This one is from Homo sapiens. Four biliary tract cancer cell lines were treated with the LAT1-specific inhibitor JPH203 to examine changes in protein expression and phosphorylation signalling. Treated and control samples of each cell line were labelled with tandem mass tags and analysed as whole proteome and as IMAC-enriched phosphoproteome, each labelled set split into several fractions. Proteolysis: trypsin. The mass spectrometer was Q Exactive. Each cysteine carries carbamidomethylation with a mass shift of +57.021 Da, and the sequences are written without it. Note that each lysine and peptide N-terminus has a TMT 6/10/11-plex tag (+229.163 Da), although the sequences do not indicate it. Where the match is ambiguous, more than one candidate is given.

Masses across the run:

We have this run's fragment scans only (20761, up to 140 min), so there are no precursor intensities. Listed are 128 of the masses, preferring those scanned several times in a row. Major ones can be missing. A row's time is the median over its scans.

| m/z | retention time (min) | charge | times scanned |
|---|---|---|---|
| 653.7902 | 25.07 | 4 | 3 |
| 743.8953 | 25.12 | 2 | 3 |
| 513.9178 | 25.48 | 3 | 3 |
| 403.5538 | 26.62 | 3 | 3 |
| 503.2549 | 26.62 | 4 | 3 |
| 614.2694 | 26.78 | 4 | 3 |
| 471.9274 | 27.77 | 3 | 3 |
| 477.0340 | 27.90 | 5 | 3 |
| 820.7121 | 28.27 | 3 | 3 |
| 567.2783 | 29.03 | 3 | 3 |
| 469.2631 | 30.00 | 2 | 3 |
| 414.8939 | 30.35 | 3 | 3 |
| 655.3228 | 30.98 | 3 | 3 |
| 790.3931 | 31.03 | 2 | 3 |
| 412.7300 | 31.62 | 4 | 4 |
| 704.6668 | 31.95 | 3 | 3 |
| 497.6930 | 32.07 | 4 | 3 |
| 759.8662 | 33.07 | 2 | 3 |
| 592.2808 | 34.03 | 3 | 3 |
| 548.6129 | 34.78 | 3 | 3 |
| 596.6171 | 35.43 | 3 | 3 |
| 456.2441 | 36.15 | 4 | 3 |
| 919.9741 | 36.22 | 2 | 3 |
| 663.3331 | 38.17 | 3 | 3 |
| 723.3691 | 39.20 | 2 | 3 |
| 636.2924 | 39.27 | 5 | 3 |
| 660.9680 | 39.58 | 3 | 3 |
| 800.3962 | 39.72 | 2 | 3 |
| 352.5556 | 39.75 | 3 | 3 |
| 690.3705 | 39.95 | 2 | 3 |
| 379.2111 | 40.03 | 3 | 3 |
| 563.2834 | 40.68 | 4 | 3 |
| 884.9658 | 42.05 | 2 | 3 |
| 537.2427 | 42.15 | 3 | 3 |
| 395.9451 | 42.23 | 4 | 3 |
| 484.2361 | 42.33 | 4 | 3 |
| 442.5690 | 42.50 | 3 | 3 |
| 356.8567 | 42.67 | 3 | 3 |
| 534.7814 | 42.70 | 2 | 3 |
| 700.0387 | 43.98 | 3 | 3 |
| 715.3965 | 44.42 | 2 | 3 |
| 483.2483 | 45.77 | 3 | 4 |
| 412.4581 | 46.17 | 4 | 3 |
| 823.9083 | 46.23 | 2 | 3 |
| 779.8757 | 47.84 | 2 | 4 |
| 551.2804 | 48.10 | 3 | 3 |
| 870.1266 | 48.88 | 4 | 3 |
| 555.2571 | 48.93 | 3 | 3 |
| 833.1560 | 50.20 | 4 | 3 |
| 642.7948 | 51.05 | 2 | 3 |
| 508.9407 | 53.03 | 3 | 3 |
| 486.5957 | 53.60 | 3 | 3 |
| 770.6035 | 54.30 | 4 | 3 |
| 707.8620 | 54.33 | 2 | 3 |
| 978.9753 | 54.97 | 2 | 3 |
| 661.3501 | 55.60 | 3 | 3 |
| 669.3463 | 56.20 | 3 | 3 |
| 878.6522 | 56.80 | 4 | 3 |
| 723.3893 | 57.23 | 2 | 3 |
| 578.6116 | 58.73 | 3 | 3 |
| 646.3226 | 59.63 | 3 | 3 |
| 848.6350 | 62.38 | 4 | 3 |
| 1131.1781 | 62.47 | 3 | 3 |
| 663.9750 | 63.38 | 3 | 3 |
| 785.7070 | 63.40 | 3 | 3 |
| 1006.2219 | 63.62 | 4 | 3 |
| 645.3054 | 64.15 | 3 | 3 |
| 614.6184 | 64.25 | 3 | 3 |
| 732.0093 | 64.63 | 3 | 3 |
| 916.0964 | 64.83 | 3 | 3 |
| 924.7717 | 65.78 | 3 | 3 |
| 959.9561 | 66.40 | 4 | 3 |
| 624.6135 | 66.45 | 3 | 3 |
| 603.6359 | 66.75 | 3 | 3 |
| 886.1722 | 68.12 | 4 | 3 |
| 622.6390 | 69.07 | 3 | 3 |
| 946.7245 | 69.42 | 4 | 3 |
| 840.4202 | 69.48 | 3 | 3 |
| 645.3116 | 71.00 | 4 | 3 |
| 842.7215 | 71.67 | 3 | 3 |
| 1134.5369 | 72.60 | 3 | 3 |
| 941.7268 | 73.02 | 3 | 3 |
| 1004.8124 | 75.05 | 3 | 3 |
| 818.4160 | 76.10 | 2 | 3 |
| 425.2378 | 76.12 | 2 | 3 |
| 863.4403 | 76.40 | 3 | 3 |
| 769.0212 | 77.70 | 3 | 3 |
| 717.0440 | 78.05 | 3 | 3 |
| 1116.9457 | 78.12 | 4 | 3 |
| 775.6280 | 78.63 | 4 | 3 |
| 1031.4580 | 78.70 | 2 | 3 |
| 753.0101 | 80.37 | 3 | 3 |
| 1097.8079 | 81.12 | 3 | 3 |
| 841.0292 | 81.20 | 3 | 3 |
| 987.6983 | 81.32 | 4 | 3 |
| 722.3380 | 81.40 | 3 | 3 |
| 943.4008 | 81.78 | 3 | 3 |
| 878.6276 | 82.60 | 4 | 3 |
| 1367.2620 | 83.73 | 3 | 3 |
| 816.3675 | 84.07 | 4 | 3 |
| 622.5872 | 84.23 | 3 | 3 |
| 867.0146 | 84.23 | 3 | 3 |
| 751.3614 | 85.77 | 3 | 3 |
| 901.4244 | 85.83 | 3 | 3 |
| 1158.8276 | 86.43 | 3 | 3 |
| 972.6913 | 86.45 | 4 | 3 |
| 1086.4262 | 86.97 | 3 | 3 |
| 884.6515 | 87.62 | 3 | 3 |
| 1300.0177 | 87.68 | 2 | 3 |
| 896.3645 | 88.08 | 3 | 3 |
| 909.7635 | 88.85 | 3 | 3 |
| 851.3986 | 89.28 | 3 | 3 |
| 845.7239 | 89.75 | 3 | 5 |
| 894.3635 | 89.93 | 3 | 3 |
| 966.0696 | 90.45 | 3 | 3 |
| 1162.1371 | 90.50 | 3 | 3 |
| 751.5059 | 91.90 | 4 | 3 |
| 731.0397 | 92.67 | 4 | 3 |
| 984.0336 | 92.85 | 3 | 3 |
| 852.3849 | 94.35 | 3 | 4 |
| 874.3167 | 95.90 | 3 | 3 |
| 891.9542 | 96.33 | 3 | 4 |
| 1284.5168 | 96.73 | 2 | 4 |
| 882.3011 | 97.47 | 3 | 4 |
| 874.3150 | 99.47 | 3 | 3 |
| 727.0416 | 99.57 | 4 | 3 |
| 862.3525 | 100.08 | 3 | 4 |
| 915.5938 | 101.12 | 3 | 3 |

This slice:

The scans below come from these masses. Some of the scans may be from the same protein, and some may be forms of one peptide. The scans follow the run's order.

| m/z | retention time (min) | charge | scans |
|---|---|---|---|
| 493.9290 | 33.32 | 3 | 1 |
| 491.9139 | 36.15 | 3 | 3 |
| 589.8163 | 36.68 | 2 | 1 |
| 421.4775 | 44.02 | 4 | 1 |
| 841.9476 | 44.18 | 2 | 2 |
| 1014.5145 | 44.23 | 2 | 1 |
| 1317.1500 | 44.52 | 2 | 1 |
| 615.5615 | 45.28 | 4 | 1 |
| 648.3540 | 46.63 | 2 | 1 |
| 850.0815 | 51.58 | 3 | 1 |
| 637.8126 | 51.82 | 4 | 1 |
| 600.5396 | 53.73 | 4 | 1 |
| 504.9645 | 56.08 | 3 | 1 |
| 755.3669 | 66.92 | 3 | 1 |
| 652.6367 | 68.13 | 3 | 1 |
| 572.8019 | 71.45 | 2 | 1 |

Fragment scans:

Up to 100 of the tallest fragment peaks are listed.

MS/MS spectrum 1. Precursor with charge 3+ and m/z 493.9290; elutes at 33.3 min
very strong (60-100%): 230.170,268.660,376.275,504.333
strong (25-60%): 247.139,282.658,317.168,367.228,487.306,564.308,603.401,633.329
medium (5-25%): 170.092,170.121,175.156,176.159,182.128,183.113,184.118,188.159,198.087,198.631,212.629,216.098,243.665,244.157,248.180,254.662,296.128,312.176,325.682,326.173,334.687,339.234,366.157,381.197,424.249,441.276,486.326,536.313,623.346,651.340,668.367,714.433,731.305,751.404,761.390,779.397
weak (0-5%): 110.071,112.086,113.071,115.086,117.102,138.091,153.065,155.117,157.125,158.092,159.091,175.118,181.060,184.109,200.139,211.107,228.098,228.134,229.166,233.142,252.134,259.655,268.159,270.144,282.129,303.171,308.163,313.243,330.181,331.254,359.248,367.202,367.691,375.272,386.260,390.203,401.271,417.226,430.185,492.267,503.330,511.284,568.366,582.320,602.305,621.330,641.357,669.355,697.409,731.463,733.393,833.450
Likeliest peptide: HGS[Phospho]ASQVQK
Confidence: probable, 95%
Protein: Neurofibromin (NF1, P21359)
Interpreted peaks: 110.071 -> imm(H); 184.118 -> b1++; 198.087 -> int(SQ-H2O); 200.139 -> int(QV-CO); 212.629 -> b2++; 216.098 -> int(SQ); 228.134 -> int(QV); 230.170 -> whole tag; 244.157 -> y2-NH3++; 247.139 -> b3-H3PO4++; 282.658 -> b4-H3PO4++; 296.128 -> b3++; 326.173 -> b5-H3PO4++; 339.234 -> a1; 359.248 -> y1-NH3; 366.157 -> b5-H2O++; 367.228 -> b1; 376.275 -> y1; 390.203 -> b6-H3PO4++; 424.249 -> b2; 430.185 -> b6-H2O++; 486.326 -> y2-H2O; 487.306 -> y2-NH3; 504.333 -> y2; 564.308 -> b4-H3PO4; 603.401 -> y3; 651.340 -> b5-H3PO4; 714.433 -> y4-NH3; 731.305 -> b5-H2O; 731.463 -> y4; 779.397 -> b6-H3PO4

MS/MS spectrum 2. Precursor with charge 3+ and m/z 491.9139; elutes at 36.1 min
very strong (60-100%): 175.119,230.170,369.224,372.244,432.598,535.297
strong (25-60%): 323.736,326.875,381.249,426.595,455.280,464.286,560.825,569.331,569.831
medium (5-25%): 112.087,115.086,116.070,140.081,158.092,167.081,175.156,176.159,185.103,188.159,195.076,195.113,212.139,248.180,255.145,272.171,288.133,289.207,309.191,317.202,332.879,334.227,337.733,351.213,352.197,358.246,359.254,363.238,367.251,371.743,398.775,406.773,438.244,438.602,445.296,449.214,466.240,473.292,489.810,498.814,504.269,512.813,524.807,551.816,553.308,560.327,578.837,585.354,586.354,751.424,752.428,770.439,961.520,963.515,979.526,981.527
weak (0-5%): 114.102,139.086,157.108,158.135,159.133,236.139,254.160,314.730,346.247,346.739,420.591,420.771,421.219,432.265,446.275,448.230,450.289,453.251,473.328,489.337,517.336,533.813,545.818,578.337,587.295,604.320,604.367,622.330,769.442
Likeliest peptide: SKS[Phospho]PS[Phospho]PPR
Confidence: confident, 98%
Protein: Apoptotic chromatin condensation inducer in the nucleus (ACIN1, Q9UKV3)
Interpreted peaks: 112.087 -> imm(R-NH3); 157.108 -> y1-H2O; 158.092 -> y1-NH3; 175.119 -> y1; 230.170 -> whole tag; 254.160 -> y2-H2O; 255.145 -> y2-NH3; 272.171 -> y2; 289.207 -> a1; 317.202 -> b1; 337.733 -> b2++; 351.213 -> y3-H2O; 352.197 -> y3-NH3; 369.224 -> y3; 372.244 -> b3-H3PO4++; 420.771 -> b4-H3PO4++; 438.244 -> y4-H3PO4; 504.269 -> b5-H3PO4++; 535.297 -> y5-H3PO4

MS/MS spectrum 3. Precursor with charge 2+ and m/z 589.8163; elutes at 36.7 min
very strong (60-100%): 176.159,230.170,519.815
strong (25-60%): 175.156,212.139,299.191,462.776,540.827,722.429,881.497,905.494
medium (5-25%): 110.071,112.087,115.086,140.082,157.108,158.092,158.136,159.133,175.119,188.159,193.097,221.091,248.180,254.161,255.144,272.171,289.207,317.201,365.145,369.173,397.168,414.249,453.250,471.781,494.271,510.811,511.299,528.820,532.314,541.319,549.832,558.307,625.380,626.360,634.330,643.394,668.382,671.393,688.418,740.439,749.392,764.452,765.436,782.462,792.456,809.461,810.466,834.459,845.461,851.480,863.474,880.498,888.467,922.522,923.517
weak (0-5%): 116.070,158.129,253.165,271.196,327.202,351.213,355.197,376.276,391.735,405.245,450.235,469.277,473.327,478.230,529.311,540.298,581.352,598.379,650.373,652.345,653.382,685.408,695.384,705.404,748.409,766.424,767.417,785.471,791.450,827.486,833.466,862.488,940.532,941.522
Likeliest peptide: S[Phospho]PSGLRPR
Confidence: probable, 90%
Protein: Tuberin (TSC2, P49815)
Interpreted peaks: 112.087 -> imm(R-NH3); 157.108 -> y1-H2O; 158.092 -> y1-NH3; 175.119 -> y1; 230.170 -> whole tag; 254.161 -> y2-H2O; 255.144 -> y2-NH3; 272.171 -> y2; 369.173 -> a1; 391.735 -> y7++; 397.168 -> b1; 405.245 -> b6-H3PO4++; 540.298 -> b4-H3PO4; 540.827 -> precursor-H3PO4++; 581.352 -> y5-NH3; 598.379 -> y5; 653.382 -> b5-H3PO4; 668.382 -> y6-NH3; 685.408 -> y6; 764.452 -> y7-H2O; 765.436 -> y7-NH3; 782.462 -> y7

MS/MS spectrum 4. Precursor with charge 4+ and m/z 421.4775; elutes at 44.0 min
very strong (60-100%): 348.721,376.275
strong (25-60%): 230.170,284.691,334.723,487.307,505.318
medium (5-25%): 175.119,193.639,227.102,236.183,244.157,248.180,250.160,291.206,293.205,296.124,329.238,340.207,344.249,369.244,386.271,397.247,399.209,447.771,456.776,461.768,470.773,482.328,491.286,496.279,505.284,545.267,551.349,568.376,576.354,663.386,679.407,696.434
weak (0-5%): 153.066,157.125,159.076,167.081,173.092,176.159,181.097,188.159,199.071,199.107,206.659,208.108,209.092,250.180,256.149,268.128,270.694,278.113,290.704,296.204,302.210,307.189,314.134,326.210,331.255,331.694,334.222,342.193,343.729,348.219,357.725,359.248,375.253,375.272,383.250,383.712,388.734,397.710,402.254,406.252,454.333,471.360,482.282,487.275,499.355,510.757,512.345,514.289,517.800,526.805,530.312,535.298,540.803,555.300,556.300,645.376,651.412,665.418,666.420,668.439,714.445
Likeliest peptide: RLS[Phospho]QPESAEK
Confidence: confident, 99%
Protein: Apoptotic chromatin condensation inducer in the nucleus (ACIN1, Q9UKV3)
Interpreted peaks: 159.076 -> int(SA); 193.639 -> b1++; 199.107 -> int(PE-CO); 209.092 -> int(PE-H2O); 227.102 -> int(PE); 230.170 -> whole tag; 244.157 -> y2-H2O++; 250.180 -> b2++; 284.691 -> b3-H3PO4++; 296.124 -> int(PES-H2O); 314.134 -> int(PES); 348.721 -> b4-H3PO4++; 359.248 -> y1-NH3; 376.275 -> y1; 386.271 -> b1; 397.247 -> b5-H3PO4++; 397.710 -> b4++; 461.768 -> b6-H3PO4++; 471.360 -> a2; 482.328 -> b2-NH3; 487.307 -> y2-H2O; 499.355 -> b2; 505.284 -> b7-H3PO4++; 505.318 -> y2; 510.757 -> b6++; 540.803 -> b8-H3PO4++; 545.267 -> b7-H2O++; 568.376 -> b3-H3PO4; 576.354 -> y3; 645.376 -> y4-H2O; 663.386 -> y4; 696.434 -> b4-H3PO4

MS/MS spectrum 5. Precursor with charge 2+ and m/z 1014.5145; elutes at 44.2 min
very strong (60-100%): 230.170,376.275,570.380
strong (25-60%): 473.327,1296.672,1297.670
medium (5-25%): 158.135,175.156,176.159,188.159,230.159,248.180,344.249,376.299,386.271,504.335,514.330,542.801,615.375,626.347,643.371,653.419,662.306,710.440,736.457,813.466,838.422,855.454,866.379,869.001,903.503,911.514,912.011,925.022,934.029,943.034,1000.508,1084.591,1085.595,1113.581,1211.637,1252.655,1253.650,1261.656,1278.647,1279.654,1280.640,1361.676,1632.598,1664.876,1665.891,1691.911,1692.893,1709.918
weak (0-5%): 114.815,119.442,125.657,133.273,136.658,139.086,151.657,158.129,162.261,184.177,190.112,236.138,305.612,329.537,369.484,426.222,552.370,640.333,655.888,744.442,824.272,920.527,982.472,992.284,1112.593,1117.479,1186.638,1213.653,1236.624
Likeliest peptide: RQEM[Oxidation]ESGITT[Phospho]PPK
Confidence: likely, 65%
Competing matches: RQEM[Oxidation]ES[Phospho]GITTPPK, unlikely, 15%; RQEM[Oxidation]ESGIT[Phospho]TPPK, unlikely, 15%
Same sequence; the site is what is uncertain.
Protein: Neurofibromin (NF1, P21359)
Interpreted peaks for the first candidate: 230.170 -> whole tag; 376.275 -> y1; 386.271 -> b1; 473.327 -> y2; 514.330 -> b2; 552.370 -> y3-H2O; 570.380 -> y3; 615.375 -> a3; 626.347 -> b3-NH3; 643.371 -> b3; 653.419 -> y4-H3PO4; 855.454 -> b5-CH4SO; 1112.593 -> b8-CH4SO

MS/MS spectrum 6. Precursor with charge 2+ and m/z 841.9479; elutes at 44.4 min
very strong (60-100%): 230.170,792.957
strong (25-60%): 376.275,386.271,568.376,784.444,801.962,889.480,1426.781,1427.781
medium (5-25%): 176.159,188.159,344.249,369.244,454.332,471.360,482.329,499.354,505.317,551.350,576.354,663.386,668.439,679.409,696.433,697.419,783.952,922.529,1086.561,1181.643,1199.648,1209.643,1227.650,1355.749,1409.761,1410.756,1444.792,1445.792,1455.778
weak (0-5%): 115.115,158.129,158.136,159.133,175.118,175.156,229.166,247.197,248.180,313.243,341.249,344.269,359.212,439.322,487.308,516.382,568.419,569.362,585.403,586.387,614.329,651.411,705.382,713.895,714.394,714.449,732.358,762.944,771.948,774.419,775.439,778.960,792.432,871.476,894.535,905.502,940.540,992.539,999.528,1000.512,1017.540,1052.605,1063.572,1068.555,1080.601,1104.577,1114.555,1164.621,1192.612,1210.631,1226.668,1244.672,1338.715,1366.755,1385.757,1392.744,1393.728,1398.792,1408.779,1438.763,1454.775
The same neutral mass as scan 4, at another charge and at about the same time. The peaks in common include that scan's b1, b2, y1, y2, y3 and y4.
Likeliest peptide: RLS[Phospho]QPESAEK
Confidence: confident, 98%
Protein: Apoptotic chromatin condensation inducer in the nucleus (ACIN1, Q9UKV3)
Interpreted peaks: 230.170 -> whole tag; 376.275 -> y1; 386.271 -> b1; 471.360 -> a2; 482.329 -> b2-NH3; 487.308 -> y2-H2O; 499.354 -> b2; 505.317 -> y2; 568.376 -> b3-H3PO4; 576.354 -> y3; 663.386 -> y4; 696.433 -> b4-H3PO4; 774.419 -> y5-H2O; 792.432 -> y5; 792.957 -> precursor-H3PO4++; 871.476 -> y6-H2O; 889.480 -> y6; 922.529 -> b6-H3PO4; 999.528 -> y7-H2O; 1000.512 -> y7-NH3; 1017.540 -> y7; 1080.601 -> b8-H3PO4; 1086.561 -> y8-H3PO4; 1199.648 -> y9-H3PO4; 1209.643 -> b9-H3PO4

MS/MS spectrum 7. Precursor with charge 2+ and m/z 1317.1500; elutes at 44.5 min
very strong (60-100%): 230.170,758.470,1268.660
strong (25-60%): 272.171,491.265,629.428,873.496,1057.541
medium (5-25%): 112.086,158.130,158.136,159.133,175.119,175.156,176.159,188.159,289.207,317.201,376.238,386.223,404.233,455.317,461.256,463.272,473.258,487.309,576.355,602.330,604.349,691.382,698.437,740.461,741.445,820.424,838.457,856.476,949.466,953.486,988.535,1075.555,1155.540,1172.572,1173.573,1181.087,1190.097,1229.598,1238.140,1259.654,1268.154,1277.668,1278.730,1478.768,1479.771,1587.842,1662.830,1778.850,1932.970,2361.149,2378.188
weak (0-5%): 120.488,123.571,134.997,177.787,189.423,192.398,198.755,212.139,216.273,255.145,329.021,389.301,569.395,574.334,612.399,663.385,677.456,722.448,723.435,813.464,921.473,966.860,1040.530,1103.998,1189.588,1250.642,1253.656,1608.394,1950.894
Likeliest peptide: SSSISEEKGDS[Phospho]DDEKPR
Confidence: confident, 99%
Protein: Apoptotic chromatin condensation inducer in the nucleus (ACIN1, Q9UKV3)
Interpreted peaks: 112.086 -> imm(R-NH3); 175.119 -> y1; 230.170 -> whole tag; 255.145 -> y2-NH3; 272.171 -> y2; 289.207 -> a1; 317.201 -> b1; 376.238 -> a2; 386.223 -> b2-H2O; 404.233 -> b2; 455.317 -> int(KP); 463.272 -> a3; 473.258 -> b3-H2O; 487.309 -> int(EK); 491.265 -> b3; 576.355 -> a4; 602.330 -> int(DEK); 604.349 -> b4; 612.399 -> y3-NH3; 629.428 -> y3; 663.385 -> a5; 691.382 -> b5; 740.461 -> y4-H2O; 741.445 -> y4-NH3; 758.470 -> y4; 820.424 -> b6; 856.476 -> y5-NH3; 873.496 -> y5; 921.473 -> a7; 949.466 -> b7; 1057.541 -> y7-H3PO4; 1172.572 -> y8-H3PO4; 1173.573 -> y8-H3PO4 iso1; 1229.598 -> y9-H3PO4; 1268.154 -> precursor-H3PO4++; 1478.768 -> b10; 1479.771 -> b10 iso1; 1662.830 -> b12-H3PO4

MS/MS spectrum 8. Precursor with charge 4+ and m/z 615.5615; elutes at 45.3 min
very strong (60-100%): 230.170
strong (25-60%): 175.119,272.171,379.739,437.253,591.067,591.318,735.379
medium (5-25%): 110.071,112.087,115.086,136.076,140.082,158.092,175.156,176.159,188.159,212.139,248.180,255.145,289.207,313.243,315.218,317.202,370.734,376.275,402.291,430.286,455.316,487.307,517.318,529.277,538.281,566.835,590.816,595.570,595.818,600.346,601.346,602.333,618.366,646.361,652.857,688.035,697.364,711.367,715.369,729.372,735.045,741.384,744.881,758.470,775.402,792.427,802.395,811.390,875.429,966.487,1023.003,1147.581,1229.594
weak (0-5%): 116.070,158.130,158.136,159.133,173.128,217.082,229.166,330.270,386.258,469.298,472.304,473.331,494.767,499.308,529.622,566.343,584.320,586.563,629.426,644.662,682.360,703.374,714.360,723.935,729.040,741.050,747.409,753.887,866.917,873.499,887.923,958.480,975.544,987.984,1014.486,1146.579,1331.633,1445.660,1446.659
Against scan 7, the neutral mass is about 174.07 Da lighter. The peaks in common include scan 7's b1, y1, y2, y3, y4 and y5. Moved by the same mass: scan 7's b4 to 430.286 (b2 here), b5 to 517.318 (b3 here), b6 to 646.361 (b4 here), b7 to 775.402 (b5 here).
Likeliest peptide: SISEEKGDS[Phospho]DDEKPR
Confidence: confident, 99%
Protein: Apoptotic chromatin condensation inducer in the nucleus (ACIN1, Q9UKV3)
Interpreted peaks: 112.087 -> imm(R-NH3); 158.092 -> y1-NH3; 175.119 -> y1; 217.082 -> int(SE); 230.170 -> whole tag; 255.145 -> y2-NH3; 272.171 -> y2; 289.207 -> a1; 315.218 -> y3++; 317.202 -> b1; 370.734 -> y4-H2O++; 379.739 -> y4++; 402.291 -> a2; 430.286 -> b2; 437.253 -> y5++; 455.316 -> int(KP); 469.298 -> int(EK-H2O); 487.307 -> int(EK); 494.767 -> y6++; 499.308 -> b3-H2O; 517.318 -> b3; 529.277 -> y7-H3PO4++; 566.835 -> b6++; 584.320 -> int(DEK-H2O); 591.067 -> precursor-H3PO4++++; 591.318 -> precursor-H3PO4++++ iso1; 602.333 -> int(DEK); 618.366 -> a4; 629.426 -> y3; 646.361 -> b4; 652.857 -> b8++; 744.881 -> b10-H3PO4++; 747.409 -> a5; 758.470 -> y4; 775.402 -> b5; 802.395 -> b11-H3PO4++; 866.917 -> b12-H3PO4++; 873.499 -> y5; 966.487 -> y13-H3PO4++; 1229.594 -> y9-H3PO4

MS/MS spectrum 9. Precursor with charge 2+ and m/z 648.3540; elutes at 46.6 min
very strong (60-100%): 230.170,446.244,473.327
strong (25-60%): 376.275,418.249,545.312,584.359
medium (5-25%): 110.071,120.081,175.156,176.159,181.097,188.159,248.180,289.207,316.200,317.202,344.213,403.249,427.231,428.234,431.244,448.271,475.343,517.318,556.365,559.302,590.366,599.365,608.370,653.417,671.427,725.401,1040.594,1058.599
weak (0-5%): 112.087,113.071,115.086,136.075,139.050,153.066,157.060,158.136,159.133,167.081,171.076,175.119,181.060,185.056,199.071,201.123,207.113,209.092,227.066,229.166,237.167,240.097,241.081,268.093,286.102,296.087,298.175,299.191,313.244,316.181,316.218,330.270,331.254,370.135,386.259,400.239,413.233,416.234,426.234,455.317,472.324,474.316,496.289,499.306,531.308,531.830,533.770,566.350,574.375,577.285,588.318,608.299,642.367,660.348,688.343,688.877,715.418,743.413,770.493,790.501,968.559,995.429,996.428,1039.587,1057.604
Likeliest peptide: SEVPT[Phospho]PK
Confidence: confident, 99%
Protein: High mobility group protein HMG-I/HMG-Y (HMGA1, P17096)
Interpreted peaks: 230.170 -> whole tag; 289.207 -> a1; 317.202 -> b1; 376.275 -> y1; 418.249 -> a2; 428.234 -> b2-H2O; 446.244 -> b2; 455.317 -> y2-H2O; 473.327 -> y2; 517.318 -> a3; 545.312 -> b3; 556.365 -> y3-H3PO4; 599.365 -> precursor-H3PO4++; 642.367 -> b4; 653.417 -> y4-H3PO4; 725.401 -> b5-H3PO4

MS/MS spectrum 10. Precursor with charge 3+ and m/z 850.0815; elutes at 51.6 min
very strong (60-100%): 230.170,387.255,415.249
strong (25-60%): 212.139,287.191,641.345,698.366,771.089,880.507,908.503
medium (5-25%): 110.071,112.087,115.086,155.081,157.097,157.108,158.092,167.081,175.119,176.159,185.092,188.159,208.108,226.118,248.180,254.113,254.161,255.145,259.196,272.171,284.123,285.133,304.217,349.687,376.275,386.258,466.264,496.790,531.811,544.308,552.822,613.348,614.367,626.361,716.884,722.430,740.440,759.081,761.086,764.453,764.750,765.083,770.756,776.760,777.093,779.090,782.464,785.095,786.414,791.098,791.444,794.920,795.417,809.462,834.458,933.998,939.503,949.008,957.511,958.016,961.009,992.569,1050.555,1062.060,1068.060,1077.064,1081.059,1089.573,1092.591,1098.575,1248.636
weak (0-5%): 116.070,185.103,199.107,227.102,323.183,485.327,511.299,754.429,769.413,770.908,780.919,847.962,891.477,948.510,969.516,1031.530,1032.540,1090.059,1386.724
Relative to scan 3, the neutral mass is about 1369.60 Da heavier. Shared peaks include scan 3's y1, y2 and y7.
Likeliest peptide: GQPEGPLPSSS[Phospho]PRS[Phospho]PSGLRPR
Confidence: likely, 75%
Competing matches: GQPEGPLPSS[Phospho]SPRS[Phospho]PSGLRPR, unlikely, 10%; GQPEGPLPSSS[Phospho]PRSPS[Phospho]GLRPR, unlikely, 5%
Same sequence; the site is what is uncertain.
Protein: Tuberin (TSC2, P49815)
Interpreted peaks for the first candidate: 112.087 -> imm(R-NH3); 157.108 -> y1-H2O; 158.092 -> y1-NH3; 175.119 -> y1; 230.170 -> whole tag; 254.161 -> y2-H2O; 255.145 -> y2-NH3; 259.196 -> a1; 272.171 -> y2; 284.123 -> int(PEG); 287.191 -> b1; 387.255 -> a2; 415.249 -> b2; 511.299 -> int(PSGLR); 552.822 -> y10-H3PO4++; 613.348 -> a4; 641.345 -> b4; 698.366 -> b5; 764.453 -> y7-H2O; 782.464 -> y7; 795.417 -> b6; 880.507 -> a7; 891.477 -> b7-NH3; 908.503 -> b7; 1092.591 -> b9; 1248.636 -> b11-H3PO4

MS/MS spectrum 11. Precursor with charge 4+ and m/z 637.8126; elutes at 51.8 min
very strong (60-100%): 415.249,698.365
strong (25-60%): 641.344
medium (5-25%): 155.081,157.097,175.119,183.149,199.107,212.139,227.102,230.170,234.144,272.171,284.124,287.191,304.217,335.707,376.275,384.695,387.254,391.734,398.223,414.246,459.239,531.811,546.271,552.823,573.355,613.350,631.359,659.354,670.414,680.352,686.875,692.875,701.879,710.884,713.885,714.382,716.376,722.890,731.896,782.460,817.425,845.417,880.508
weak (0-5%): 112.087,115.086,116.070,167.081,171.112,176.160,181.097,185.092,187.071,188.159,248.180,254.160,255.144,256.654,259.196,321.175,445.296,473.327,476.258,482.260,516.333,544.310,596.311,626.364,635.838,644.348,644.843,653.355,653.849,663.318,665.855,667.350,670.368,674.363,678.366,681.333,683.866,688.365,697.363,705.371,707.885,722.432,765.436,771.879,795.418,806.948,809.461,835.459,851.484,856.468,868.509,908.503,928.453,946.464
Relative to scan 3, the neutral mass is about 1369.60 Da heavier. The peaks in common include that scan's y1, y2, y7 and y7++.
Likeliest peptide: GQPEGPLPSSS[Phospho]PRS[Phospho]PSGLRPR
Confidence: likely, 70%
Competing matches: GQPEGPLPS[Phospho]SSPRS[Phospho]PSGLRPR, unlikely, 15%; GQPEGPLPSS[Phospho]SPRS[Phospho]PSGLRPR, unlikely, 10%
Same sequence; the site is what is uncertain.
Protein: Tuberin (TSC2, P49815)
Interpreted peaks for the first candidate: 112.087 -> imm(R-NH3); 155.081 -> int(GP); 157.097 -> int(PS-CO); 167.081 -> int(PS-H2O); 171.112 -> int(GL); 175.119 -> y1; 185.092 -> int(PS); 187.071 -> int(EG); 199.107 -> int(PE-CO); 227.102 -> int(PE); 230.170 -> whole tag; 254.160 -> y2-H2O; 255.144 -> y2-NH3; 259.196 -> a1; 272.171 -> y2; 284.124 -> int(PEG); 287.191 -> b1; 387.254 -> a2; 391.734 -> y7++; 398.223 -> b2-NH3; 414.246 -> int(SGLR); 415.249 -> b2; 482.260 -> int(PLPSS); 552.823 -> y10-H3PO4++; 613.350 -> a4; 641.344 -> b4; 670.368 -> a5; 680.352 -> b5-H2O; 681.333 -> b5-NH3; 698.365 -> b5; 765.436 -> y7-NH3; 771.879 -> y14-H3PO4++; 782.460 -> y7; 795.418 -> b6; 851.484 -> y8-H3PO4; 880.508 -> a7; 908.503 -> b7

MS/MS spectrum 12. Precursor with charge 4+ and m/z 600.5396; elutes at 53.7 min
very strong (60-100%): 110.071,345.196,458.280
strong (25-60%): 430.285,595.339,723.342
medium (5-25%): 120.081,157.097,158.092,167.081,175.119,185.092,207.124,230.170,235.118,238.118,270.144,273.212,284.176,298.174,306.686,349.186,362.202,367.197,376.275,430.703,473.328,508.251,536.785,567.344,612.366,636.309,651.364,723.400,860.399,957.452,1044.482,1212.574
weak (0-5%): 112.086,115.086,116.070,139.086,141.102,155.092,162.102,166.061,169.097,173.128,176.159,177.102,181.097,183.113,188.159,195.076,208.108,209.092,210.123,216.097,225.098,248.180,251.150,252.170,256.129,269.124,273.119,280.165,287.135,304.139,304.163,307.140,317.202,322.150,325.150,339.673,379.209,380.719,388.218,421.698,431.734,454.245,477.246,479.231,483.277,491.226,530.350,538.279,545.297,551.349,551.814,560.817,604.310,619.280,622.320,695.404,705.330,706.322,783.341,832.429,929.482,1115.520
Likeliest peptide: DLHQPSLS[Phospho]PASPHSQGFER
Confidence: probable, 95%
Protein: Oxysterol-binding protein-related protein 8 (OSBPL8, Q9BZF1)
Interpreted peaks: 110.071 -> imm(H); 112.086 -> imm(R-NH3); 120.081 -> imm(F); 141.102 -> int(PA-CO); 157.097 -> int(PS-CO); 158.092 -> y1-NH3; 167.081 -> int(PS-H2O); 169.097 -> int(PA); 175.119 -> y1; 185.092 -> int(PS); 207.124 -> int(PH-CO); 216.097 -> int(SQ); 225.098 -> int(HS); 230.170 -> whole tag; 235.118 -> int(PH); 238.118 -> int(PAS-H2O); 251.150 -> int(LH); 256.129 -> int(PAS); 273.119 -> int(SQG); 287.135 -> y2-NH3; 298.174 -> b3++; 304.139 -> int(SPH-H2O); 304.163 -> y2; 317.202 -> a1; 322.150 -> int(SPH); 345.196 -> b1; 362.202 -> b4++; 379.209 -> int(LHQ); 421.698 -> y7-H2O++; 430.285 -> a2; 430.703 -> y7++; 454.245 -> b6++; 458.280 -> b2; 479.231 -> y8++; 491.226 -> y4-NH3; 508.251 -> y4; 545.297 -> b8-H3PO4++; 567.344 -> a3; 595.339 -> b3; 619.280 -> y5-NH3; 636.309 -> y5; 695.404 -> a4; 705.330 -> y6-H2O; 723.342 -> y6; 723.400 -> b4; 860.399 -> y7; 957.452 -> y8; 1044.482 -> y9; 1115.520 -> y10; 1212.574 -> y11

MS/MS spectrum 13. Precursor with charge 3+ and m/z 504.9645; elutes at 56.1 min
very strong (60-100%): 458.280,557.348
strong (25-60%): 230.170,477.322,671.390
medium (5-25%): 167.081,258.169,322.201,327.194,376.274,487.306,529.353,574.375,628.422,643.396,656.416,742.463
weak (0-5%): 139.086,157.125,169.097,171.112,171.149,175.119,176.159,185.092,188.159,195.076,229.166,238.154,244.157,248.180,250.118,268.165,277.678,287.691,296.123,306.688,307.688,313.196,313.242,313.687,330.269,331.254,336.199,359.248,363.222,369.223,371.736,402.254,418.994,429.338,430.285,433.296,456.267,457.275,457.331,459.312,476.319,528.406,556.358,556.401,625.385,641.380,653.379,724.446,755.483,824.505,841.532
Likeliest peptide: unknown

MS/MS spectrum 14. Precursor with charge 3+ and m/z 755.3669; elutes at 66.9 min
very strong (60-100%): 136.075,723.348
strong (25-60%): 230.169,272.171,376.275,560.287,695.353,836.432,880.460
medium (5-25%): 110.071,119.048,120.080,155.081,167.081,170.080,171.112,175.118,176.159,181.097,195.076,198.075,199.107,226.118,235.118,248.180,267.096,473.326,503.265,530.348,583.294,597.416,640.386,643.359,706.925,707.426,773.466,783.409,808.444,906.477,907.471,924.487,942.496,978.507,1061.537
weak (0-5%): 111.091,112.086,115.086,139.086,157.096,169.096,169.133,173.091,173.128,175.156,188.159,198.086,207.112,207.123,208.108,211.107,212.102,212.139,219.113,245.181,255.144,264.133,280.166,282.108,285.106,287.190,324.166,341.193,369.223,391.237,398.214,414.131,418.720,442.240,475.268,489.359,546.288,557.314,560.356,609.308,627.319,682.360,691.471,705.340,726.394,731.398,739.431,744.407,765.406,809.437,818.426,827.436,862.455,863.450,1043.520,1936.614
Likeliest peptide: GSEGYLAATYPTVGQTS[Phospho]PR
Confidence: probable, 90%
Protein: Neurofibromin (NF1, P21359)
Interpreted peaks: 112.086 -> imm(R-NH3); 136.075 -> imm(Y); 155.081 -> int(AT-H2O); 157.096 -> int(VG); 171.112 -> int(PT-CO); 173.091 -> int(AT); 175.118 -> y1; 181.097 -> int(PT-H2O); 199.107 -> int(PT); 230.169 -> whole tag; 255.144 -> y2-NH3; 272.171 -> y2; 287.190 -> b1; 341.193 -> y3-H3PO4; 442.240 -> y4-H3PO4; 475.268 -> a3; 503.265 -> b3; 560.287 -> b4; 627.319 -> y6-H3PO4; 695.353 -> a5; 705.340 -> b5-H2O; 723.348 -> b5; 726.394 -> y7-H3PO4; 818.426 -> b6-H2O; 827.436 -> y8-H3PO4; 836.432 -> b6; 907.471 -> b7; 924.487 -> y9-H3PO4; 978.507 -> b8; 1061.537 -> b9-H2O

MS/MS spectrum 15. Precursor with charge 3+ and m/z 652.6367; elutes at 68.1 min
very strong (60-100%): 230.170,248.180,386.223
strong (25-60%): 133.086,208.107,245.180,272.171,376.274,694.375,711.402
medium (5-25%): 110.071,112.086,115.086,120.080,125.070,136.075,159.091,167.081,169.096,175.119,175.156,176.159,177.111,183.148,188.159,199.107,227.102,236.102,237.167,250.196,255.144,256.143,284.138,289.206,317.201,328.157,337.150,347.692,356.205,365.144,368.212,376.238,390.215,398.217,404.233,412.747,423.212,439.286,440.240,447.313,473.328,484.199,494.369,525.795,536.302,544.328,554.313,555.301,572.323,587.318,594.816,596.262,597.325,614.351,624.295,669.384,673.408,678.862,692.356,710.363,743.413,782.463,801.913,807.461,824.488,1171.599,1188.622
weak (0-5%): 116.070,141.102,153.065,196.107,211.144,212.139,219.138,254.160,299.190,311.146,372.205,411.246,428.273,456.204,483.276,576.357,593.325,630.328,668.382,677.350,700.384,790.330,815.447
Likeliest peptide: SS[Phospho]PASS[Phospho]PELPWRPR
Confidence: possible, 50%
Competing matches: SSPAS[Phospho]S[Phospho]PELPWRPR, unlikely, 30%; SS[Phospho]PAS[Phospho]SPELPWRPR, unlikely, 15%
Same sequence; the site is what is uncertain.
Protein: Protein FAM53C (FAM53C, Q9NYF3)
Interpreted peaks for the first candidate: 112.086 -> imm(R-NH3); 159.091 -> imm(W); 175.119 -> y1; 230.170 -> whole tag; 254.160 -> y2-H2O; 255.144 -> y2-NH3; 272.171 -> y2; 289.206 -> a1; 317.201 -> b1; 347.692 -> y5-NH3++; 356.205 -> y5++; 386.223 -> b2-H3PO4; 404.233 -> y6-NH3++; 411.246 -> y3-NH3; 412.747 -> y6++; 428.273 -> y3; 440.240 -> int(PWR); 456.204 -> a2; 483.276 -> b3-H3PO4; 484.199 -> b2; 525.795 -> y8++; 554.313 -> b4-H3PO4; 597.325 -> y4-NH3; 614.351 -> y4; 694.375 -> y5-NH3; 711.402 -> y5; 807.461 -> y6-NH3; 824.488 -> y6

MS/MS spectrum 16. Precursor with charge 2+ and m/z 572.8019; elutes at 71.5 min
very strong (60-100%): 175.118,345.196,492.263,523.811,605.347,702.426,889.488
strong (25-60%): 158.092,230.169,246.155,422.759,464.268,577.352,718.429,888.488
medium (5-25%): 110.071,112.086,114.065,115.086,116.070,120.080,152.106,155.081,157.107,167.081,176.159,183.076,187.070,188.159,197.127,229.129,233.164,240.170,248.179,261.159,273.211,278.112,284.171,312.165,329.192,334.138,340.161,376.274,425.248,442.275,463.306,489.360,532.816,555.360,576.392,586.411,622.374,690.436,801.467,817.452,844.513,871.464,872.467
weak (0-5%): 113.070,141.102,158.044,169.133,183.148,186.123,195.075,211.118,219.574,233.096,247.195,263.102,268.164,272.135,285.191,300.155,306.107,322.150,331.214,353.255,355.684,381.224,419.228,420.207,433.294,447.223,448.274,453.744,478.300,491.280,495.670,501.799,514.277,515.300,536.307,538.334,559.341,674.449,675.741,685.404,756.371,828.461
Likeliest peptide: DFLLT[Phospho]AR
Confidence: confident, 99%
Protein: Large ribosomal subunit protein eL38 (RPL38, P63173)
Interpreted peaks: 112.086 -> imm(R-NH3); 120.080 -> imm(F); 157.107 -> y1-H2O; 158.092 -> y1-NH3; 175.118 -> y1; 229.129 -> y2-NH3; 230.169 -> whole tag; 233.164 -> int(FL-CO); 246.155 -> y2; 261.159 -> int(FL); 329.192 -> y3-H3PO4; 345.196 -> b1; 442.275 -> y4-H3PO4; 464.268 -> a2; 492.263 -> b2; 523.811 -> precursor-H3PO4++; 555.360 -> y5-H3PO4; 577.352 -> a3; 605.347 -> b3; 690.436 -> a4; 702.426 -> y6-H3PO4; 718.429 -> b4; 801.467 -> b5-H3PO4

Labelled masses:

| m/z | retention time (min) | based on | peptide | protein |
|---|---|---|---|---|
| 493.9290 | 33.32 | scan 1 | HGS[Phospho]ASQVQK | NF1 |
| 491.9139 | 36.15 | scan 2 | SKS[Phospho]PS[Phospho]PPR | ACIN1 |
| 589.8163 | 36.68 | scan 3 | S[Phospho]PSGLRPR | TSC2 |
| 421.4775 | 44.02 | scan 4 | RLS[Phospho]QPESAEK | ACIN1 |
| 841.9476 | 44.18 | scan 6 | RLS[Phospho]QPESAEK | ACIN1 |
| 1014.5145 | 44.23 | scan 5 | RQEM[Oxidation]ESGITT[Phospho]PPK (site uncertain) | NF1 |
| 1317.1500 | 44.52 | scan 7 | SSSISEEKGDS[Phospho]DDEKPR | ACIN1 |
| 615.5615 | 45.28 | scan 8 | SISEEKGDS[Phospho]DDEKPR | ACIN1 |
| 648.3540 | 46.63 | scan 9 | SEVPT[Phospho]PK | HMGA1 |
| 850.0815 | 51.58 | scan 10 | GQPEGPLPSSS[Phospho]PRS[Phospho]PSGLRPR (site uncertain) | TSC2 |
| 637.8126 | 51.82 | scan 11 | GQPEGPLPSSS[Phospho]PRS[Phospho]PSGLRPR (site uncertain) | TSC2 |
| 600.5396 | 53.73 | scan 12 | DLHQPSLS[Phospho]PASPHSQGFER | OSBPL8 |
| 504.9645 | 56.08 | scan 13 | unlabelled | - |
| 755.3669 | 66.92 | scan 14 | GSEGYLAATYPTVGQTS[Phospho]PR | NF1 |
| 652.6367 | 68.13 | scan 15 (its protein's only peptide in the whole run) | SS[Phospho]PASS[Phospho]PELPWRPR (site uncertain) | FAM53C (rests on one peptide) |
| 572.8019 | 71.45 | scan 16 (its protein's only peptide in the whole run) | DFLLT[Phospho]AR | RPL38 (rests on one peptide) |

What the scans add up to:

- Scans 1, 5 and 14: 3 peptides of Neurofibromin (NF1, P21359). These scans cover residues 2499-2517, 2556-2568 and 2815-2823 of its 2839 residues.
- Scans 2, 4, 6, 7 and 8: 4 peptides of Apoptotic chromatin condensation inducer in the nucleus (ACIN1, Q9UKV3). These scans cover residues 206-222, 384-391 and 708-717 of its 1341 residues.
- Scans 3, 10 and 11: 2 peptides of Tuberin (TSC2, P49815). These scans cover residues 1439-1459 of its 1807 residues.